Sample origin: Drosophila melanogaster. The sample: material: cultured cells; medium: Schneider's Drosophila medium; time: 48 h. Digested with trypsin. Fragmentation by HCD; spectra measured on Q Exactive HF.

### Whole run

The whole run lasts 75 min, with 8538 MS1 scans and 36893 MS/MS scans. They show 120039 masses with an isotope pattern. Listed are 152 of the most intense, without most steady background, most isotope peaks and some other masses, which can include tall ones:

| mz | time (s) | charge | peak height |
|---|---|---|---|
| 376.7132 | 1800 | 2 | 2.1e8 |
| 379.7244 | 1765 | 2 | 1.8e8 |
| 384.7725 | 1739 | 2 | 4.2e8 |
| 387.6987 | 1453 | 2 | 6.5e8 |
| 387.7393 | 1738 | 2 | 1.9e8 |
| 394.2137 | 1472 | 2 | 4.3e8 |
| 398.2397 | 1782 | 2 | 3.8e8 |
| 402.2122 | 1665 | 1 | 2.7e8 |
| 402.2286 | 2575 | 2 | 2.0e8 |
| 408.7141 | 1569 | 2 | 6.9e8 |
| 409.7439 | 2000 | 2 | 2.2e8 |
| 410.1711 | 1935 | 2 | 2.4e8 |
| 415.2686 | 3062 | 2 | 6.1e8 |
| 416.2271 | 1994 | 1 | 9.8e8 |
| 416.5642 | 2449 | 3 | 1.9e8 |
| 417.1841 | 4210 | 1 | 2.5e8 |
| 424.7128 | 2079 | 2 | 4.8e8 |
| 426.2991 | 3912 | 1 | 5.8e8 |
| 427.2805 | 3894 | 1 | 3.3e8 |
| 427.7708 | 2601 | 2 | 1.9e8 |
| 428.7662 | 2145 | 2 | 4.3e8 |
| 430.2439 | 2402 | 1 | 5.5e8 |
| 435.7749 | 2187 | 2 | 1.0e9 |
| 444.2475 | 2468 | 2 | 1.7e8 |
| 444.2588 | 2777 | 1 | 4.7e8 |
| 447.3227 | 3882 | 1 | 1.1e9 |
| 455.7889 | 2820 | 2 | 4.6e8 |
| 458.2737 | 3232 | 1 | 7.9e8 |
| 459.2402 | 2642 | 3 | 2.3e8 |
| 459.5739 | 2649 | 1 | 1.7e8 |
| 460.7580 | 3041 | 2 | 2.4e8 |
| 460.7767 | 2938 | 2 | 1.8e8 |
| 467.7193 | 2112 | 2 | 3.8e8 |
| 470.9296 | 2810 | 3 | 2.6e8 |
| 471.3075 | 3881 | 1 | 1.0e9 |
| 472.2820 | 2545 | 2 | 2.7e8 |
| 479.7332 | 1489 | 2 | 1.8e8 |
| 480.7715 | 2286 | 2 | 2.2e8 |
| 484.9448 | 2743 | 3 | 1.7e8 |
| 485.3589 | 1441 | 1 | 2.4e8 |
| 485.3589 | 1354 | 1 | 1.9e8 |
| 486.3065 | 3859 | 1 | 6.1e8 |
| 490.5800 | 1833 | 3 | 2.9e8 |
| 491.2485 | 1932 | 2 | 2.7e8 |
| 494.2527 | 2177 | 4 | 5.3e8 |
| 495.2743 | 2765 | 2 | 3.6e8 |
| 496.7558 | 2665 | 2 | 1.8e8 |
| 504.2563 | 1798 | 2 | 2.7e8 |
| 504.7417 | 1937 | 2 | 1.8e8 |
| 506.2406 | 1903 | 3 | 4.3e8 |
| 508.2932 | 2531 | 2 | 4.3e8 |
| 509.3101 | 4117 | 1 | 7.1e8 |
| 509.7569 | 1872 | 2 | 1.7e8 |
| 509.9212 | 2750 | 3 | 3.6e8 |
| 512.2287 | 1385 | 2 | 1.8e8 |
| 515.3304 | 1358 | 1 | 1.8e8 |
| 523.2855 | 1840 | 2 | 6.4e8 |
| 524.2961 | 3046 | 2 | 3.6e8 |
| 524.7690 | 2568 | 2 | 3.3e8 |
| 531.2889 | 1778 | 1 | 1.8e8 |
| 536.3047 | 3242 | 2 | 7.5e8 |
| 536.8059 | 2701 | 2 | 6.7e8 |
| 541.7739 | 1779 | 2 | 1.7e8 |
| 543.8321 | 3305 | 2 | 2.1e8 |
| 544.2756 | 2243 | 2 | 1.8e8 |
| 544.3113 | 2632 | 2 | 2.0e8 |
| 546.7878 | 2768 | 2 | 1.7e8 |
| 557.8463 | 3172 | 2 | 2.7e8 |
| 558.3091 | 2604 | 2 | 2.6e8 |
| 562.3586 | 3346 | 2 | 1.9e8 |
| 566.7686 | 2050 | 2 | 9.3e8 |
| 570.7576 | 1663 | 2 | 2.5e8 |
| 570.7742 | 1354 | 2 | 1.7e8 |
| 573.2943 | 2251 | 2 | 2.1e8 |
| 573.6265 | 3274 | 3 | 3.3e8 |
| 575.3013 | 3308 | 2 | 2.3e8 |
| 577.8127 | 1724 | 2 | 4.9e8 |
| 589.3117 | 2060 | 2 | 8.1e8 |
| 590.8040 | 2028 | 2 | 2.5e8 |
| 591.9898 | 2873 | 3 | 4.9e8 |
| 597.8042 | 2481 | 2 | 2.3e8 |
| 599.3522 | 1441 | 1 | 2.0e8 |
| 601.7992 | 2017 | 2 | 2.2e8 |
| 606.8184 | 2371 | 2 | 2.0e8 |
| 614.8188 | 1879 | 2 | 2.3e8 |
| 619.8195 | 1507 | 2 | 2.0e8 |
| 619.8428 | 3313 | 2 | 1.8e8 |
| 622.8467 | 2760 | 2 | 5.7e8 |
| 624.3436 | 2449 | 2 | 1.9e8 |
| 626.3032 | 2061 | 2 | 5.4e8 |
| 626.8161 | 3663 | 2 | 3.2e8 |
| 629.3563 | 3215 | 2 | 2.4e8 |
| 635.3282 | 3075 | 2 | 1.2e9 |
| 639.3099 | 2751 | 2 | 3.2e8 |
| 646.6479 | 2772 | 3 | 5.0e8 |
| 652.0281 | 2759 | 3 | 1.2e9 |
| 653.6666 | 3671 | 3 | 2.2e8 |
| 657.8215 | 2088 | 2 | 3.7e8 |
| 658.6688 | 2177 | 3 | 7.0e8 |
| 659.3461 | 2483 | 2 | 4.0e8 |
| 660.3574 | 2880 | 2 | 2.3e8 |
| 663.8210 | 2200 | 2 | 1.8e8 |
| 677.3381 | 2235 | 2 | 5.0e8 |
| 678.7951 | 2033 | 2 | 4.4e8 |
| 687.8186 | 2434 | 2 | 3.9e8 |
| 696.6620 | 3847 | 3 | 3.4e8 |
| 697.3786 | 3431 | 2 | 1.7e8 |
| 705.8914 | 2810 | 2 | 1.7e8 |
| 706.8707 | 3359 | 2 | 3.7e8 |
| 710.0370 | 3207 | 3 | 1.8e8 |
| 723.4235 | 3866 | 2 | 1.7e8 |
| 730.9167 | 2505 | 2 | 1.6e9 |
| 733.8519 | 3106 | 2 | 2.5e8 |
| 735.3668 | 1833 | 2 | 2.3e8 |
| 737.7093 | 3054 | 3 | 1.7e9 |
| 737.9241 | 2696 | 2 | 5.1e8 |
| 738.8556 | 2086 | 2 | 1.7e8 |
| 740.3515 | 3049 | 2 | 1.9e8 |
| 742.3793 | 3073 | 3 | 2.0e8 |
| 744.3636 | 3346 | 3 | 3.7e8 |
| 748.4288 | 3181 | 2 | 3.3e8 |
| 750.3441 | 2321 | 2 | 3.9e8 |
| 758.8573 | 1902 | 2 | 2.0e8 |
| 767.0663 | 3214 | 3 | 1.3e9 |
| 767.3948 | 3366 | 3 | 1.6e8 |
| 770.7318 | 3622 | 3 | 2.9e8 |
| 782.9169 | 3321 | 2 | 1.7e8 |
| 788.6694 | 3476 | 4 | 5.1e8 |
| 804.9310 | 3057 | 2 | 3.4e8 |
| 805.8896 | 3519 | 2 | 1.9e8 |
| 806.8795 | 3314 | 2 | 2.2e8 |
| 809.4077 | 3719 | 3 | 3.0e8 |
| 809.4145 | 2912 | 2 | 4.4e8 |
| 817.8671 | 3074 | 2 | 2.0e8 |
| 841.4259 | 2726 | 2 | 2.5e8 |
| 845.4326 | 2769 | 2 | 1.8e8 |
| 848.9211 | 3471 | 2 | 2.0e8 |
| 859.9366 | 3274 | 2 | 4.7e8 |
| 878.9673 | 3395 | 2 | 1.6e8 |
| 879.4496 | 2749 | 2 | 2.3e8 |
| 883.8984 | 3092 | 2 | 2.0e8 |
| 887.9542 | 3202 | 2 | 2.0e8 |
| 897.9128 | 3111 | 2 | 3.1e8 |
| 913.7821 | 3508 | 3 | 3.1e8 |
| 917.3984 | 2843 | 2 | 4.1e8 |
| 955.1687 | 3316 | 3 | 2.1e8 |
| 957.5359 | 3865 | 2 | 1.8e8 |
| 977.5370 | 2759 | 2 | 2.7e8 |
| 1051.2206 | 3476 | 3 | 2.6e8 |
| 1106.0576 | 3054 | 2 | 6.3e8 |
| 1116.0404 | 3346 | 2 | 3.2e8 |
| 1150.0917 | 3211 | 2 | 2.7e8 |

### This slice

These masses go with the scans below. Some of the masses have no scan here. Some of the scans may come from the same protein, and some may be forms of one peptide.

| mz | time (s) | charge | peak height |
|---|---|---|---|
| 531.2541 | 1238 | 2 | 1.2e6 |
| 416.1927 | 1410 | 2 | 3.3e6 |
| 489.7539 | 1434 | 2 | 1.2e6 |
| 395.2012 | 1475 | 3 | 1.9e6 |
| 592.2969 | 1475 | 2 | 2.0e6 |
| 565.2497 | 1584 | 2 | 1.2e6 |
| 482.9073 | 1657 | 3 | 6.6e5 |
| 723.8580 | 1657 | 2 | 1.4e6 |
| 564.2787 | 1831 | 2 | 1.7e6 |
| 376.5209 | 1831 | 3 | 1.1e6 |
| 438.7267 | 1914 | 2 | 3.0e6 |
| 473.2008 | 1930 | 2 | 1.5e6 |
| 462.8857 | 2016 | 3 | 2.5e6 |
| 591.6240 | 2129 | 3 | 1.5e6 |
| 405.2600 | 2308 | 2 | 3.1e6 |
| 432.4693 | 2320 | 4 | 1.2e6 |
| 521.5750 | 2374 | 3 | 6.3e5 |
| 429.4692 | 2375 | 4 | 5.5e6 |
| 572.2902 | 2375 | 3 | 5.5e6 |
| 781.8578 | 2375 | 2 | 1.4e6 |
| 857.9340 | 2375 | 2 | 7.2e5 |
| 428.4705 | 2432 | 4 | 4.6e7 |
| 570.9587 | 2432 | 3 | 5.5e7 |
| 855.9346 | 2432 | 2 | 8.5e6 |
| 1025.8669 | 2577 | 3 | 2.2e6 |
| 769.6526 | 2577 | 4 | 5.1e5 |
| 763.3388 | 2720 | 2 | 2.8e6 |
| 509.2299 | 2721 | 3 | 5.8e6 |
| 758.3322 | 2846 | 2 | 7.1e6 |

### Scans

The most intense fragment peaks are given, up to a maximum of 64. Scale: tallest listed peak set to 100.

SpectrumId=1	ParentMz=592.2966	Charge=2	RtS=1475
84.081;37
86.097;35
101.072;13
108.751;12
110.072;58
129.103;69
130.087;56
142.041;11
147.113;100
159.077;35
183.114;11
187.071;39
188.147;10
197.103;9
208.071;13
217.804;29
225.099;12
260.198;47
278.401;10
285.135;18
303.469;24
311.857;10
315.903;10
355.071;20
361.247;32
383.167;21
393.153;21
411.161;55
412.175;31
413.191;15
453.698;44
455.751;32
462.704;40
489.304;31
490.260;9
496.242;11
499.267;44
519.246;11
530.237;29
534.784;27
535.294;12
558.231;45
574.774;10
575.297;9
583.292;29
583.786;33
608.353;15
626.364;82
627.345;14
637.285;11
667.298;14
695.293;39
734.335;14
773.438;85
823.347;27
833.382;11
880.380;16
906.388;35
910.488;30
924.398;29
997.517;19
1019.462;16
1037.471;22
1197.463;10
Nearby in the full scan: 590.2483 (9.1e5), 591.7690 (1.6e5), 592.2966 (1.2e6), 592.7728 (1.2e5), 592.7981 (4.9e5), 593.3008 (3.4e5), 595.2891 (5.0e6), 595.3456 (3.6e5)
Peak assignments: 147.113 -> y1, 260.198 -> y2, 361.247 -> y3, 489.304 -> y4, 626.364 -> y5, 773.438 -> y6, 910.488 -> y7, 455.751 -> y7++, 997.517 -> y8, 499.267 -> y8++, 534.784 -> y9++, 187.071 -> b2, 411.161 -> b4, 558.231 -> b5, 695.293 -> b6, 823.347 -> b7, 412.175 -> b7++, 924.398 -> b8, 462.704 -> b8++, 1037.471 -> b9, 519.246 -> b9++, 129.103 -> y1-H2O, 130.087 -> y1-NH3, 608.353 -> y5-H2O, 490.260 -> y8-H2O++, 393.153 -> b4-H2O, 906.388 -> b8-H2O, 453.698 -> b8-H2O++, 1019.462 -> b9-H2O, 159.077 -> a2, 383.167 -> a4, 530.237 -> a5, 667.298 -> a6, 583.292 -> parent-H2O++, 583.786 -> parent-NH3++, 197.103 -> internal-SH-CO, 225.099 -> internal-SH, 285.135 -> internal-HF, 413.191 -> internal-FHQ, 84.081 -> immonium K-NH3, 86.097 -> immonium L/I, 101.072 -> immonium Q, 110.072 -> immonium H
Sequence: DASHFHQTLK
P(correct): 99%
Source protein: Oxygen-dependent coproporphyrinogen-III oxidase (Coprox, Q9V3D2)

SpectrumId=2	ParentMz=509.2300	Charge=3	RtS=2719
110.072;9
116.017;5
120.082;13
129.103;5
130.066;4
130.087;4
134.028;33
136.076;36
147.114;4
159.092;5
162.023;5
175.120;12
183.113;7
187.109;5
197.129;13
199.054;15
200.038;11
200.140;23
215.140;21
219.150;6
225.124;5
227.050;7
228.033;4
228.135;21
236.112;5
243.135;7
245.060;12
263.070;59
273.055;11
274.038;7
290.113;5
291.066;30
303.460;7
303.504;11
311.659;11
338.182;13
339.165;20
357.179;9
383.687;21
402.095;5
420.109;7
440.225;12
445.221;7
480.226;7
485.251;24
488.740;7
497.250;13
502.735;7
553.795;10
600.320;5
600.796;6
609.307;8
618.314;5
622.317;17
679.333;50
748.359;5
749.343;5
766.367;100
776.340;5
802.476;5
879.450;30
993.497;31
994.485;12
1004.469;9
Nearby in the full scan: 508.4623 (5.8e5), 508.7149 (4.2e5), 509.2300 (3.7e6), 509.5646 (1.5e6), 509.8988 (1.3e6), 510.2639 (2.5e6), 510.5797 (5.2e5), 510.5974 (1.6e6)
Peak assignments: 175.120 -> y1, 338.182 -> y2, 485.251 -> y3, 622.317 -> y4, 311.659 -> y4++, 679.333 -> y5, 766.367 -> y6, 383.687 -> y6++, 879.450 -> y7, 440.225 -> y7++, 993.497 -> y8, 497.250 -> y8++, 553.795 -> y9++, 618.314 -> y10++, 291.066 -> b2, 420.109 -> b3, 748.359 -> y6-H2O, 749.343 -> y6-NH3, 488.740 -> y8-NH3++, 609.307 -> y10-H2O++, 273.055 -> b2-H2O, 402.095 -> b3-H2O, 134.028 -> a1, 263.070 -> a2, 200.140 -> internal-LN-CO, 215.140 -> internal-EL-CO, 225.124 -> internal-EL-H2O, 228.135 -> internal-LN, 243.135 -> internal-EL, 339.165 -> internal-ELN-H2O, 357.179 -> internal-ELN, 110.072 -> immonium H, 120.082 -> immonium F, 136.076 -> immonium Y
Sequence: C[+58.0055]EELNLSGHFYR
P(correct): 90%
Source protein: Large ribosomal subunit protein uL13 (RpL13A, Q9VNE9)

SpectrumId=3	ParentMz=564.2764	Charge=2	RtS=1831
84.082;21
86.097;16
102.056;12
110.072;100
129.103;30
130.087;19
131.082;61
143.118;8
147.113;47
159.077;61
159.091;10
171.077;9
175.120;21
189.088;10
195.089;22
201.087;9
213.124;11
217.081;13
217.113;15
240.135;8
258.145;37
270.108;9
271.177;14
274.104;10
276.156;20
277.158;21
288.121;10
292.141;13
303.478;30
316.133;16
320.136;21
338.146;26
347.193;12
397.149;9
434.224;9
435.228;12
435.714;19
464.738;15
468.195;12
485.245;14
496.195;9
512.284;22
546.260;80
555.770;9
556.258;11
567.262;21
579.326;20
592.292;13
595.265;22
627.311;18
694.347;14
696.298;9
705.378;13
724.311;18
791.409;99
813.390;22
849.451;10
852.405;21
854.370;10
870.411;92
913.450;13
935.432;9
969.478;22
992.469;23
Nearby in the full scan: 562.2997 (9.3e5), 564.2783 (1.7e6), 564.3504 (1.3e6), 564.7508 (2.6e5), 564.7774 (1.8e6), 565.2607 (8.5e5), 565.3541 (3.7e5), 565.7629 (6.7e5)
Peak assignments: 147.113 -> y1, 276.156 -> y2, 512.284 -> y4, 627.311 -> y5, 813.390 -> y6, 870.411 -> y7, 435.714 -> y7++, 969.478 -> y8, 485.245 -> y8++, 159.077 -> b2, 258.145 -> b3, 852.405 -> b8, 129.103 -> y1-H2O, 130.087 -> y1-NH3, 240.135 -> b3-H2O, 131.082 -> a2, 555.770 -> parent-NH3++, 496.195 -> internal-GWDH, 84.082 -> immonium K-NH3, 102.056 -> immonium E, 110.072 -> immonium H, 159.091 -> immonium W
Sequence: SAVGWDHVEK
P(correct): 99%
Source protein: Cortactin, isoform A (Cortactin, Q9VDF4)

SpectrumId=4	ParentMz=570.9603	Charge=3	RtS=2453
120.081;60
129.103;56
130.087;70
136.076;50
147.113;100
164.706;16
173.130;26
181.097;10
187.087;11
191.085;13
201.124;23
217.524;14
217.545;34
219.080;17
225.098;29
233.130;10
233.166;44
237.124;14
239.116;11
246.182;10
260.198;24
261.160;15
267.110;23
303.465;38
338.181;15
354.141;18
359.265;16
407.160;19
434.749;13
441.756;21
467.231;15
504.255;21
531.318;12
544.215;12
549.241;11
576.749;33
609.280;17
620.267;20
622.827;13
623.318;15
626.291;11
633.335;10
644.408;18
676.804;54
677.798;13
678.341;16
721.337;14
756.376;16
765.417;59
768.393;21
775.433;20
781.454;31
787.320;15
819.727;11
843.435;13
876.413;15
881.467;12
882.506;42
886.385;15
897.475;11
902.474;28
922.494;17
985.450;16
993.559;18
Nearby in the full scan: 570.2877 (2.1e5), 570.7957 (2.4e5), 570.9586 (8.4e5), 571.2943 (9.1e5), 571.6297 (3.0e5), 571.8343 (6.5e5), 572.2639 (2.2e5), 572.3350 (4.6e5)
Peak assignments: 147.113 -> y1, 260.198 -> y2, 359.265 -> y3, 765.417 -> y6, 902.474 -> y7, 622.827 -> y10++, 504.255 -> y12+++, 201.124 -> b2, 338.181 -> b3, 467.231 -> b4, 623.318 -> b6, 676.804 -> b11++, 129.103 -> y1-H2O, 130.087 -> y1-NH3, 678.341 -> y11-H2O++, 173.130 -> a2, 354.141 -> internal-SHE, 407.160 -> internal-YQD, 544.215 -> internal-HYQD, 136.076 -> immonium Y
Sequence: LSHEVGWHYQDVIK
P(correct): 99%
Source protein: Large ribosomal subunit protein uL13 (RpL13A, Q9VNE9)

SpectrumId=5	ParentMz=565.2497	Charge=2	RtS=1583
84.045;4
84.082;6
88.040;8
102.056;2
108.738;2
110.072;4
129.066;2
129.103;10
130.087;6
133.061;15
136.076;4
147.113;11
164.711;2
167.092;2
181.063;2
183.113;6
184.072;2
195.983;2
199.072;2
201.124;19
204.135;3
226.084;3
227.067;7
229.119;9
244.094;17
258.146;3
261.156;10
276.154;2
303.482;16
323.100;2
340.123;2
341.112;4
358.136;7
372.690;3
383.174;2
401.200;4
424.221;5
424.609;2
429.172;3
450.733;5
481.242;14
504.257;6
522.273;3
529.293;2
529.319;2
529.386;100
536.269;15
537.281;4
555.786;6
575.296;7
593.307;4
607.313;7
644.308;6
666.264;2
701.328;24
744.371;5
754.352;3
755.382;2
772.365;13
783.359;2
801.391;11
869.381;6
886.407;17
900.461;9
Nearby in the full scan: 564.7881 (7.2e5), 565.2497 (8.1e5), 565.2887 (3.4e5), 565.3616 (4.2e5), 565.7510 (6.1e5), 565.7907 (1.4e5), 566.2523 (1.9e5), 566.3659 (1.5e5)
Peak assignments: 147.113 -> y1, 204.135 -> y2, 261.156 -> y3, 424.221 -> y4, 481.242 -> y5, 644.308 -> y6, 701.328 -> y7, 772.365 -> y8, 886.407 -> y9, 244.094 -> b2, 358.136 -> b3, 429.172 -> b4, 129.103 -> y1-H2O, 130.087 -> y1-NH3, 869.381 -> y9-NH3, 226.084 -> b2-H2O, 227.067 -> b2-NH3, 340.123 -> b3-H2O, 341.112 -> b3-NH3, 88.040 -> a1, 84.045 -> immonium Q-NH3, 84.082 -> immonium K-NH3, 136.076 -> immonium Y
Sequence: DQNAGYGYGGK
P(correct): 99%
Source protein: Cortactin, isoform A (Cortactin, Q9VDF4)
Likely co-fragmented peptide: EVVGHAPYEK [z=2] - 229.119 -> b2, 536.269 -> y4, 593.307 -> b6, 607.313 -> y5, 744.371 -> y6, 801.391 -> y7, 900.461 -> y8

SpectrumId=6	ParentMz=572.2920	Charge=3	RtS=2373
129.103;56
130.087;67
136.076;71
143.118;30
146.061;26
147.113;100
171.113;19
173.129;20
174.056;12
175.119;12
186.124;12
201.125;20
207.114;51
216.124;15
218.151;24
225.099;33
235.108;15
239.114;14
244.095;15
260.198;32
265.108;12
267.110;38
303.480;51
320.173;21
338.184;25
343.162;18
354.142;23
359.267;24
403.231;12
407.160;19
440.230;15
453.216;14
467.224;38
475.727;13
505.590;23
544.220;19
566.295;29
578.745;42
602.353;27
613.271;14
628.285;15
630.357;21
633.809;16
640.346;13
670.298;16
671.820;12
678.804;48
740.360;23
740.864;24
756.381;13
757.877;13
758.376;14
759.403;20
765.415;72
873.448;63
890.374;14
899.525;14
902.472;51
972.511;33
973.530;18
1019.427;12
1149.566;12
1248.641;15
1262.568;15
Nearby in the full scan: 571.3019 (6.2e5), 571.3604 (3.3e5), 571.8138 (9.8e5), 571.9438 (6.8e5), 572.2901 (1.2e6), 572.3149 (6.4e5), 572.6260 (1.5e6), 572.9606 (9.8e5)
Against scan 4, this peptide measures about 4.00 Da heavier. Shared peaks include scan 4's b2, b3, b4, y1, y2, y3, y6 and y7. Moved by the same mass, divided by the ion's charge: that scan's b11++ to 678.804, y12+++ to 505.590.
Peak assignments: 147.113 -> y1, 260.198 -> y2, 359.267 -> y3, 602.353 -> y5, 765.415 -> y6, 902.472 -> y7, 1149.566 -> y9, 1248.641 -> y10, 757.877 -> y12++, 505.590 -> y12+++, 201.125 -> b2, 338.184 -> b3, 467.224 -> b4, 566.295 -> b5, 475.727 -> b8++, 678.804 -> b11++, 129.103 -> y1-H2O, 130.087 -> y1-NH3, 320.173 -> b3-H2O, 173.129 -> a2, 225.099 -> internal-SH, 239.114 -> internal-HE-CO, 244.095 -> internal-QD, 267.110 -> internal-HE, 343.162 -> internal-QDV, 354.142 -> internal-SHE, 407.160 -> internal-YQD, 544.220 -> internal-HYQD, 136.076 -> immonium Y, 758.376 -> y12++ M+1
Sequence: LSHEVGW[Trp->Kynurenin]HYQDVIK
P(correct): 90%
Source protein: Large ribosomal subunit protein uL13 (RpL13A, Q9VNE9)

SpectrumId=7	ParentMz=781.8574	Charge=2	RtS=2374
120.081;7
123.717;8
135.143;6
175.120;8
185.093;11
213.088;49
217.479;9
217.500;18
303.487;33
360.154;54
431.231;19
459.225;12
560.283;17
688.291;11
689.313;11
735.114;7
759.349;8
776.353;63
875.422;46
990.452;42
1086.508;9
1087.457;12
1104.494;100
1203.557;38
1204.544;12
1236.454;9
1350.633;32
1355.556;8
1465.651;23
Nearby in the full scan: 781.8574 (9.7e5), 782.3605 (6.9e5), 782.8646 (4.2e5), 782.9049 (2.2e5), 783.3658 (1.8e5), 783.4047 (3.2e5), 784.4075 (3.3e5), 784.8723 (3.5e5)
Peak assignments: 175.120 -> y1, 560.283 -> y4, 689.313 -> y5, 776.353 -> y6, 875.422 -> y7, 990.452 -> y8, 1104.494 -> y9, 1203.557 -> y10, 1350.633 -> y11, 1465.651 -> y12, 213.088 -> b2, 360.154 -> b3, 459.225 -> b4, 688.291 -> b6, 1087.457 -> y9-NH3, 185.093 -> a2, 431.231 -> a4, 120.081 -> immonium F
Sequence: PDFVNDVSEQEQR
P(correct): 99%
Source protein: Cortactin, isoform A (Cortactin, Q9VDF4)

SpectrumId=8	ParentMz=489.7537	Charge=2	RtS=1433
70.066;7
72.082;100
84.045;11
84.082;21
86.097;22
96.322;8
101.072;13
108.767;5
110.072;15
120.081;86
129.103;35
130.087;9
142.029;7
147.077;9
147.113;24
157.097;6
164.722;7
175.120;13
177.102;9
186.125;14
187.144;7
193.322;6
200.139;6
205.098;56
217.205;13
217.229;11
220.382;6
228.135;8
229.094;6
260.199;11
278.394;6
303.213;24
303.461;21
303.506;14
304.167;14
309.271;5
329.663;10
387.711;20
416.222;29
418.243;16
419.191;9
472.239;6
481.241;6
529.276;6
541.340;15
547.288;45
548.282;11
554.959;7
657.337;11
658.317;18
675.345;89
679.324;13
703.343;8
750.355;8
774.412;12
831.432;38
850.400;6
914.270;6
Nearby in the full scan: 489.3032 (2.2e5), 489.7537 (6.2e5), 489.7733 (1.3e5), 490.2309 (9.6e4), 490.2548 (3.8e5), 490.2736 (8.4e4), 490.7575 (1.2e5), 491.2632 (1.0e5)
Peak assignments: 147.113 -> y1, 303.213 -> y2, 418.243 -> y3, 547.288 -> y4, 675.345 -> y5, 774.412 -> y6, 387.711 -> y6++, 831.432 -> y7, 416.222 -> y7++, 205.098 -> b2, 304.167 -> b3, 129.103 -> y1-H2O, 130.087 -> y1-NH3, 529.276 -> y4-H2O, 657.337 -> y5-H2O, 658.317 -> y5-NH3, 329.663 -> y5-NH3++, 177.102 -> a2, 481.241 -> parent-NH3++, 157.097 -> internal-GV, 200.139 -> internal-VQ-CO, 228.135 -> internal-VQ, 72.082 -> immonium V, 84.045 -> immonium E-H2O, 84.082 -> immonium K-NH3, 101.072 -> immonium Q, 120.081 -> immonium F
Sequence: FGVQEDRK
P(correct): 99%
Source protein: Cortactin, isoform A (Cortactin, Q9VDF4)

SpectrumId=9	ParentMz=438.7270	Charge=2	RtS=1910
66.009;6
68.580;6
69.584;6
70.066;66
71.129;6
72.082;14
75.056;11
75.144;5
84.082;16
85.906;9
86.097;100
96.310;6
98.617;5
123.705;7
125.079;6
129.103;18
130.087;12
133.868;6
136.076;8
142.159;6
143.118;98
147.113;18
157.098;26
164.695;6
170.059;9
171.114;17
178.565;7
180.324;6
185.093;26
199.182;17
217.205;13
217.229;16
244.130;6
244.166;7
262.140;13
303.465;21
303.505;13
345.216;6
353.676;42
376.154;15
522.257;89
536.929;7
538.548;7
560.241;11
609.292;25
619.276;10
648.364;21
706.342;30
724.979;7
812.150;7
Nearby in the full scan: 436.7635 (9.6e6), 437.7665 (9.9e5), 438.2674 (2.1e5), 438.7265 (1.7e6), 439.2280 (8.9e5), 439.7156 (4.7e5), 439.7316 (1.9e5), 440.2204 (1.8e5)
Peak assignments: 147.113 -> y1, 262.140 -> y2, 522.257 -> y4, 609.292 -> y5, 706.342 -> y6, 353.676 -> y6++, 171.114 -> b2, 129.103 -> y1-H2O, 130.087 -> y1-NH3, 244.130 -> y2-H2O, 143.118 -> a2, 157.098 -> internal-PS-CO, 185.093 -> internal-PS, 376.154 -> internal-PYD, 560.241 -> internal-PSPYD, 70.066 -> immonium P, 84.082 -> immonium K-NH3, 86.097 -> immonium L/I, 136.076 -> immonium Y
Sequence: GIPSPYDK
P(correct): 99%
Source protein: Large ribosomal subunit protein uL13 (RpL13A, Q9VNE9)

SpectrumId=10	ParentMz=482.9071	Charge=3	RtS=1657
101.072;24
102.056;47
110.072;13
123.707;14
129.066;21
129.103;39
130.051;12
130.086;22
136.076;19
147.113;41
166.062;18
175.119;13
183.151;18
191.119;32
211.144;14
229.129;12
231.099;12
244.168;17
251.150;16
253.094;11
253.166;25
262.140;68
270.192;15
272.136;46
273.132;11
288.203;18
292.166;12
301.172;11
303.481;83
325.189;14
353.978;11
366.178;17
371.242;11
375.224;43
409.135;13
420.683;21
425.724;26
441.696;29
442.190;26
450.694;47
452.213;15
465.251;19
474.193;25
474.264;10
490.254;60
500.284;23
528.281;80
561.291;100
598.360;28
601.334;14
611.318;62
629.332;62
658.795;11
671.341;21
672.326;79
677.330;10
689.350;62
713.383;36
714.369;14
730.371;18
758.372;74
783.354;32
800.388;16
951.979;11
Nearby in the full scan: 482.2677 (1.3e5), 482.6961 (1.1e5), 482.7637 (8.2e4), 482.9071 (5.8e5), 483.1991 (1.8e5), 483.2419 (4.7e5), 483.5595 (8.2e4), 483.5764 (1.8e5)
Peak assignments: 147.113 -> y1, 262.140 -> y2, 375.224 -> y3, 490.254 -> y4, 561.291 -> y5, 689.350 -> y6, 270.192 -> b2, 528.281 -> b4, 629.332 -> b5, 758.372 -> b6, 129.103 -> y1-H2O, 130.086 -> y1-NH3, 671.341 -> y6-H2O, 672.326 -> y6-NH3, 800.388 -> y7-H2O, 253.166 -> b2-NH3, 191.119 -> b3-H2O++, 611.318 -> b5-H2O, 371.242 -> a3, 500.284 -> a4, 601.334 -> a5, 231.099 -> internal-ET, 101.072 -> immonium Q, 102.056 -> immonium E
Sequence: LREETEQADLDK
P(correct): 99%
Source protein: Cortactin, isoform A (Cortactin, Q9VDF4)

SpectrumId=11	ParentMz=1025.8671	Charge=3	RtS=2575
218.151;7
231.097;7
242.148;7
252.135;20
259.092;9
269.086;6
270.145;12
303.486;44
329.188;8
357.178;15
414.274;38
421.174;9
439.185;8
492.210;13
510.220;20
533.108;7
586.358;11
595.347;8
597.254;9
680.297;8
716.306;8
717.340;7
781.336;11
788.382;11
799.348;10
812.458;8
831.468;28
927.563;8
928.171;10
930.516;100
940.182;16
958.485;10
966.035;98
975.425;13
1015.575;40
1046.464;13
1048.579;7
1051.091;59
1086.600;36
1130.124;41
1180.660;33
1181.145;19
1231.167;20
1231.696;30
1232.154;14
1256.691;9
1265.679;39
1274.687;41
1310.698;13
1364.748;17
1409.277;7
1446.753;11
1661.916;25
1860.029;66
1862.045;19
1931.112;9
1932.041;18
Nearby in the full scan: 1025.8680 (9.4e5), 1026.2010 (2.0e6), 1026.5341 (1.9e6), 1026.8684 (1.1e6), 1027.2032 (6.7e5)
Peak assignments: 218.151 -> y2, 414.274 -> y4, 586.358 -> y6, 812.458 -> y8, 1265.679 -> y12, 1364.748 -> y13, 1661.916 -> y16, 831.468 -> y16++, 1860.029 -> y18, 930.516 -> y18++, 966.035 -> y19++, 1015.575 -> y20++, 1051.091 -> y21++, 1086.600 -> y22++, 1130.124 -> y23++, 1180.660 -> y24++, 1231.167 -> y25++, 1274.687 -> y26++, 1409.277 -> y29++, 259.092 -> b2, 716.306 -> b7, 975.425 -> b10, 1046.464 -> b11, 439.185 -> b4-H2O, 510.220 -> b5-H2O, 597.254 -> b6-H2O, 799.348 -> b8-H2O, 231.097 -> a2, 242.148 -> internal-AAV, 252.135 -> internal-PTA-H2O, 270.145 -> internal-PTA, 357.178 -> internal-PTAS, 595.347 -> internal-PTPTVV
Sequence: EEPTASTTSAAVAPTPTVVPAREPETAPVAK
P(correct): 99%
Source protein: Cortactin, isoform A (Cortactin, Q9VDF4)

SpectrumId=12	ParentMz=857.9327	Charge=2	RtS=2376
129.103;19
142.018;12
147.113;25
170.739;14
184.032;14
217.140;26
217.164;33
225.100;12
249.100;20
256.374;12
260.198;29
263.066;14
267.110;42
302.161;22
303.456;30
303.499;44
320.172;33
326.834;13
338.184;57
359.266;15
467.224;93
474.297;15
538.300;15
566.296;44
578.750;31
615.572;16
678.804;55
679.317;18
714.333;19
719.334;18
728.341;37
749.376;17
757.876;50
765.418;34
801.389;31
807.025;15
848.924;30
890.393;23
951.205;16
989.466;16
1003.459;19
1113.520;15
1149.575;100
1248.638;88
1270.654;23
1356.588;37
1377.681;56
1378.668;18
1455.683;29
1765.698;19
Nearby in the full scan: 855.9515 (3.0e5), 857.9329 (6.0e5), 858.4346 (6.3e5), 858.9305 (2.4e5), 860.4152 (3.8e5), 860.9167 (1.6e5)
The same neutral mass as scan 6, at another charge and at about the same time. Shared peaks include scan 6's b11++, y1, y2, y3, y6, y9, y10 and y12++.
Peak assignments: 147.113 -> y1, 260.198 -> y2, 359.266 -> y3, 474.297 -> y4, 765.418 -> y6, 1149.575 -> y9, 1248.638 -> y10, 1377.681 -> y11, 757.876 -> y12++, 801.389 -> y13++, 338.184 -> b3, 467.224 -> b4, 566.296 -> b5, 1113.520 -> b9, 1356.588 -> b11, 678.804 -> b11++, 1455.683 -> b12, 728.341 -> b12++, 129.103 -> y1-H2O, 320.172 -> b3-H2O, 719.334 -> b12-H2O++, 538.300 -> a5, 848.924 -> parent-H2O++, 225.100 -> internal-SH, 249.100 -> internal-HE-H2O, 267.110 -> internal-HE
Sequence: LSHEVGW[Trp->Kynurenin]HYQDVIK
P(correct): 85%
Source protein: Large ribosomal subunit protein uL13 (RpL13A, Q9VNE9)

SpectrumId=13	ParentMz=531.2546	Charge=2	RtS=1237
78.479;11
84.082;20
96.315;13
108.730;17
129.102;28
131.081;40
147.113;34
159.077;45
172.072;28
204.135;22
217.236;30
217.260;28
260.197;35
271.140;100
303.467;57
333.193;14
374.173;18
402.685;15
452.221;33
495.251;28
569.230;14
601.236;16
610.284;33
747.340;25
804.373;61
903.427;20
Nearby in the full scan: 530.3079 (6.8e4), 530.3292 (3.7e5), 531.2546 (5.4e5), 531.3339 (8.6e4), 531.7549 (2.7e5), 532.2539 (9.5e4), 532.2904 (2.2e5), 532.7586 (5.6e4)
Peak assignments: 147.113 -> y1, 204.135 -> y2, 495.251 -> y4, 610.284 -> y5, 747.340 -> y6, 374.173 -> y6++, 804.373 -> y7, 402.685 -> y7++, 903.427 -> y8, 159.077 -> b2, 452.221 -> b5, 129.102 -> y1-H2O, 131.081 -> a2, 84.082 -> immonium K-NH3
Sequence: SAVGHDYQGK
P(correct): 99%
Source protein: Cortactin, isoform A (Cortactin, Q9VDF4)

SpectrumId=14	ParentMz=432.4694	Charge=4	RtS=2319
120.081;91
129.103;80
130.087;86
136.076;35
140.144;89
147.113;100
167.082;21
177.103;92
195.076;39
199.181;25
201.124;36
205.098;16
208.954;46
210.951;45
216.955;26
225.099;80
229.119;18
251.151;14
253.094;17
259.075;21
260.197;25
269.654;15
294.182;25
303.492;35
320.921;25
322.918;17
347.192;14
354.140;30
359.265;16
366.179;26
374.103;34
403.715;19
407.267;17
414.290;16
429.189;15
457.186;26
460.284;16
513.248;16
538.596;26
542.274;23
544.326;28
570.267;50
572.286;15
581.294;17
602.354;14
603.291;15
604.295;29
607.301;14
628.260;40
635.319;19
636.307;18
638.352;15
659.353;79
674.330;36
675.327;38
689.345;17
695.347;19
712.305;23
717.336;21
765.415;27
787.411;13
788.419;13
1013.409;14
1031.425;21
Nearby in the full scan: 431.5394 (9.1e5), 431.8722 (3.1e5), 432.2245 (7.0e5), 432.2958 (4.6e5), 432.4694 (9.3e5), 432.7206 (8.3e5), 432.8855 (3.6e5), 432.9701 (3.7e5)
Against scan 4, this peptide measures about 15.99 Da heavier. Recurring here: scan 4's b2, y1, y2, y3 and y6.
Peak assignments: 147.113 -> y1, 260.197 -> y2, 359.265 -> y3, 602.354 -> y5, 765.415 -> y6, 581.294 -> y9++, 695.347 -> y11++, 538.596 -> y13+++, 201.124 -> b2, 129.103 -> y1-H2O, 130.087 -> y1-NH3, 572.286 -> y9-H2O++, 354.140 -> internal-SHE, 366.179 -> internal-HEV, 429.189 -> internal-HYQ, 136.076 -> immonium Y
Sequence: LSHEVGW[Oxidation]HYQDVIK
P(correct): 70%
Source protein: Large ribosomal subunit protein uL13 (RpL13A, Q9VNE9), if the peptide is right

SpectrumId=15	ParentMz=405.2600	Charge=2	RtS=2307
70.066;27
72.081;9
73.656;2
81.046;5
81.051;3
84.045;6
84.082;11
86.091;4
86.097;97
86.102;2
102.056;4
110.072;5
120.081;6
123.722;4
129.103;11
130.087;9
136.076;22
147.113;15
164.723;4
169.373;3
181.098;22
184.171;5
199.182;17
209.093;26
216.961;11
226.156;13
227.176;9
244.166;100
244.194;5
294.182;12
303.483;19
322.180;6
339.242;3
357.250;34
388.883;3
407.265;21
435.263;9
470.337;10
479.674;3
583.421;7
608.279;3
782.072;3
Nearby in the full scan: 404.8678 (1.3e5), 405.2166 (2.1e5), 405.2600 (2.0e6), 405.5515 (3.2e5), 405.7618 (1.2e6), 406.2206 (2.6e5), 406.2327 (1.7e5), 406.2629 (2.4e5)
Peak assignments: 147.113 -> y1, 244.166 -> y2, 357.250 -> y3, 470.337 -> y4, 583.421 -> y5, 129.103 -> y1-H2O, 130.087 -> y1-NH3, 226.156 -> y2-H2O, 339.242 -> y3-H2O, 209.093 -> b2-H2O, 322.180 -> b3-H2O, 435.263 -> b4-H2O, 102.056 -> a1, 199.182 -> internal-II-CO, 227.176 -> internal-II, 70.066 -> immonium P, 84.045 -> immonium E-H2O, 84.082 -> immonium K-NH3, 86.097 -> immonium L/I
Sequence: EPIIIPK
P(correct): 95%
Source protein: Cortactin, isoform A (Cortactin, Q9VDF4)

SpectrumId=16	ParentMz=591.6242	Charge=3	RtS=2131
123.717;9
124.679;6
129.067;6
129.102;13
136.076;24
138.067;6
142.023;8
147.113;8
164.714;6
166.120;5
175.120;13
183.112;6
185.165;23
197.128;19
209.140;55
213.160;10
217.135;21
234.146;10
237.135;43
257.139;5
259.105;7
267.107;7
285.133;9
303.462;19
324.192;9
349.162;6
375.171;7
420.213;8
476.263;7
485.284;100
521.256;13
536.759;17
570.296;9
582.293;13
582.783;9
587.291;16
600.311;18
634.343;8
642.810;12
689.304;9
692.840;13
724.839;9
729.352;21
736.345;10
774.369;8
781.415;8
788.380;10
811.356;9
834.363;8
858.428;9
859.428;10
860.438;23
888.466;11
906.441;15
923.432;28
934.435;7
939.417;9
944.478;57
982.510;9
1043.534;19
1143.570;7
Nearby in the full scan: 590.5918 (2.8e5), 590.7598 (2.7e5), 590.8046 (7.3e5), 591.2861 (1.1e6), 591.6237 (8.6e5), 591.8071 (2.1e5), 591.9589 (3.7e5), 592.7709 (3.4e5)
Peak assignments: none
Sequence: unassigned

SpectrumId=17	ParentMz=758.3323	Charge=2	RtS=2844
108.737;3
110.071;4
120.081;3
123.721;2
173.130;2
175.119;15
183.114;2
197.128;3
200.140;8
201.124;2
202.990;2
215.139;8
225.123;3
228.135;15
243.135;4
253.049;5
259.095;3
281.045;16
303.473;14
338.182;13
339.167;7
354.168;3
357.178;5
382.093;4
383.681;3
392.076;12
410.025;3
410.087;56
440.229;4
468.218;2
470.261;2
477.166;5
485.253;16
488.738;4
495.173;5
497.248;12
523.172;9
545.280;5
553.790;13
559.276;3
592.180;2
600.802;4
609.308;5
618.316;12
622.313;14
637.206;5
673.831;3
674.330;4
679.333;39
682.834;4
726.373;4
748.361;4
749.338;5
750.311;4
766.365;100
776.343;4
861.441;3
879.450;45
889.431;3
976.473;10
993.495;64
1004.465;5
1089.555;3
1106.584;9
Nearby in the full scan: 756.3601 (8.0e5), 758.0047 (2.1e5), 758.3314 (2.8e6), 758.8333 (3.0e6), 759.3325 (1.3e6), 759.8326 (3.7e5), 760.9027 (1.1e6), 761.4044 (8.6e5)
Peak assignments: 175.119 -> y1, 338.182 -> y2, 485.253 -> y3, 622.313 -> y4, 679.333 -> y5, 766.365 -> y6, 879.450 -> y7, 440.229 -> y7++, 993.495 -> y8, 497.248 -> y8++, 1106.584 -> y9, 553.790 -> y9++, 618.316 -> y10++, 682.834 -> y11++, 281.045 -> b2, 410.087 -> b3, 523.172 -> b4, 748.361 -> y6-H2O, 861.441 -> y7-H2O, 976.473 -> y8-NH3, 488.738 -> y8-NH3++, 1089.555 -> y9-NH3, 545.280 -> y9-NH3++, 609.308 -> y10-H2O++, 673.831 -> y11-H2O++, 674.330 -> y11-NH3++, 392.076 -> b3-H2O, 253.049 -> a2, 382.093 -> a3, 495.173 -> a4, 173.130 -> internal-LS-CO, 183.114 -> internal-LS-H2O, 200.140 -> internal-LN-CO, 201.124 -> internal-LS, 215.139 -> internal-EL-CO, 225.123 -> internal-EL-H2O, 228.135 -> internal-LN, 243.135 -> internal-EL, 259.095 -> internal-EE, 339.167 -> internal-ELN-H2O, 357.178 -> internal-ELN, 470.261 -> internal-ELNL, 110.071 -> immonium H, 120.081 -> immonium F
Sequence: C[+47.9847]EELNLSGHFYR
P(correct): 40%
Source protein: Large ribosomal subunit protein uL13 (RpL13A, Q9VNE9), if the peptide is right

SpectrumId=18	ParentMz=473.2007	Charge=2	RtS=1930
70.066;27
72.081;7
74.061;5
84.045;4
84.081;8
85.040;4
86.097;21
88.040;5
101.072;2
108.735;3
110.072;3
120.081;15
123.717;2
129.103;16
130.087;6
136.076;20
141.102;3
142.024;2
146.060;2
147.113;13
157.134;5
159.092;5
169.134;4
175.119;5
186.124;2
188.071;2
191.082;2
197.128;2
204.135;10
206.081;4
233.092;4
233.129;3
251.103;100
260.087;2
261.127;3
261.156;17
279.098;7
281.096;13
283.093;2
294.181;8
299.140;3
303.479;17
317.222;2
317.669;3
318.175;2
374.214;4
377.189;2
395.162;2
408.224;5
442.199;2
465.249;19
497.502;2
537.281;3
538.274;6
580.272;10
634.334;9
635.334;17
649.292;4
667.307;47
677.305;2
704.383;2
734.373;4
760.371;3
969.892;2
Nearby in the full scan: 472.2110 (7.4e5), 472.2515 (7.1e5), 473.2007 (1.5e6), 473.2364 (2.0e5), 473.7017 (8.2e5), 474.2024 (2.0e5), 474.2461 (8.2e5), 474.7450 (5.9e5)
Peak assignments: 147.113 -> y1, 204.135 -> y2, 261.156 -> y3, 408.224 -> y4, 465.249 -> y5, 233.129 -> y5++, 580.272 -> y6, 667.307 -> y7, 279.098 -> b2, 129.103 -> y1-H2O, 130.087 -> y1-NH3, 186.124 -> y2-H2O, 649.292 -> y7-H2O, 88.040 -> a1, 251.103 -> a2, 260.087 -> internal-SDG, 84.081 -> immonium K-NH3, 120.081 -> immonium F, 136.076 -> immonium Y
Sequence: DYSDGFGGK
P(correct): 99%
Source protein: Cortactin, isoform A (Cortactin, Q9VDF4)

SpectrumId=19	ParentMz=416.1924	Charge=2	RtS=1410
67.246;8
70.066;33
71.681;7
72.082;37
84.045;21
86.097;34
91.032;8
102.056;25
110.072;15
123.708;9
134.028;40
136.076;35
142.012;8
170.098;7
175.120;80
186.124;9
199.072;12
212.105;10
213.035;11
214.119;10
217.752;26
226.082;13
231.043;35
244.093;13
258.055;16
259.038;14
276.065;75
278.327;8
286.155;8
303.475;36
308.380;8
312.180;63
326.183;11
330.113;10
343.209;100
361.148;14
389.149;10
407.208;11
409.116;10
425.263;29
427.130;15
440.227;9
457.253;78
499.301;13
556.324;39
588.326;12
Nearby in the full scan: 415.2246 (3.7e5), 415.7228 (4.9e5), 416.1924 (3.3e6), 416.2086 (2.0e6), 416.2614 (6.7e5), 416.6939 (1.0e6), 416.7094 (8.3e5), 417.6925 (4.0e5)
Peak assignments: 175.120 -> y1, 343.209 -> y3, 457.253 -> y4, 556.324 -> y5, 276.065 -> b2, 326.183 -> y3-NH3, 440.227 -> y4-NH3, 258.055 -> b2-H2O, 259.038 -> b2-NH3, 134.028 -> a1, 186.124 -> internal-NV-CO, 212.105 -> internal-NP, 214.119 -> internal-NV, 70.066 -> immonium P, 72.082 -> immonium V
Sequence: C[+58.0055]NVNPAR
P(correct): 90%
Source protein: Large ribosomal subunit protein uL13 (RpL13A, Q9VNE9)

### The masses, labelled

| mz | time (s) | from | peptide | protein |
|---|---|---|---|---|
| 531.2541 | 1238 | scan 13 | SAVGHDYQGK | Cortactin |
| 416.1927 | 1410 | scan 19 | C[+58.0055]NVNPAR | RpL13A |
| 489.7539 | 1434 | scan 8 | FGVQEDRK | Cortactin |
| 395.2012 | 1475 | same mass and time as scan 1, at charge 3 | DASHFHQTLK | Coprox |
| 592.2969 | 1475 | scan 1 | DASHFHQTLK | Coprox |
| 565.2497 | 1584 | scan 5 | DQNAGYGYGGK | Cortactin |
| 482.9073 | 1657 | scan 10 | LREETEQADLDK | Cortactin |
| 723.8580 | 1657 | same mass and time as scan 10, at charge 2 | LREETEQADLDK | Cortactin |
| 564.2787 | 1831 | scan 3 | SAVGWDHVEK | Cortactin |
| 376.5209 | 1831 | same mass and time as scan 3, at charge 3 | SAVGWDHVEK | Cortactin |
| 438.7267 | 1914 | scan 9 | GIPSPYDK | RpL13A |
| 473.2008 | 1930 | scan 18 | DYSDGFGGK | Cortactin |
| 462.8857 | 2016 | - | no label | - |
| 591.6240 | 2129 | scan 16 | no label | - |
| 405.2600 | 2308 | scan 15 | EPIIIPK | Cortactin |
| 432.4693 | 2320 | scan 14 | LSHEVGW[Oxidation]HYQDVIK (uncertain) | RpL13A, if the peptide is right |
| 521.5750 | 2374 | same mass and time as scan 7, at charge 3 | PDFVNDVSEQEQR | Cortactin |
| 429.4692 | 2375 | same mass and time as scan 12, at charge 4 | LSHEVGW[Trp->Kynurenin]HYQDVIK | RpL13A |
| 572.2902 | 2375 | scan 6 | LSHEVGW[Trp->Kynurenin]HYQDVIK | RpL13A |
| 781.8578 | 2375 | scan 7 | PDFVNDVSEQEQR | Cortactin |
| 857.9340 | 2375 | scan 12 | LSHEVGW[Trp->Kynurenin]HYQDVIK | RpL13A |
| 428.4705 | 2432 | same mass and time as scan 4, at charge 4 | LSHEVGWHYQDVIK | RpL13A |
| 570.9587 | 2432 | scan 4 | LSHEVGWHYQDVIK | RpL13A |
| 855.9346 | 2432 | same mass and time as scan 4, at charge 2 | LSHEVGWHYQDVIK | RpL13A |
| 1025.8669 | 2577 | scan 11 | EEPTASTTSAAVAPTPTVVPAREPETAPVAK | Cortactin |
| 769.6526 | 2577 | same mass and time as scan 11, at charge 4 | EEPTASTTSAAVAPTPTVVPAREPETAPVAK | Cortactin |
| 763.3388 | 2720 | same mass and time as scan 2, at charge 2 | C[+58.0055]EELNLSGHFYR | RpL13A |
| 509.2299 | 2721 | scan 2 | C[+58.0055]EELNLSGHFYR | RpL13A |
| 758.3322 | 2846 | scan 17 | C[+47.9847]EELNLSGHFYR (only a guess) | RpL13A, if the peptide is right |

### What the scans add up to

- Scans 2, 4, 6, 9, 12 and 19: 4 peptides of Large ribosomal subunit protein uL13 (RpL13A, Q9VNE9). These scans cover residues 40-51, 64-70, 109-116 and 143-156 of its 205 residues. Scans 14 and 17 may belong here too.
- Scans 3, 5, 7, 8, 10, 11, 13, 15 and 18: 9 peptides of Cortactin, isoform A (Cortactin, Q9VDF4). These scans cover residues 27-39, 60-71, 78-88, 99-108, 117-133, 136-145, 337-343 and 355-385 of its 559 residues.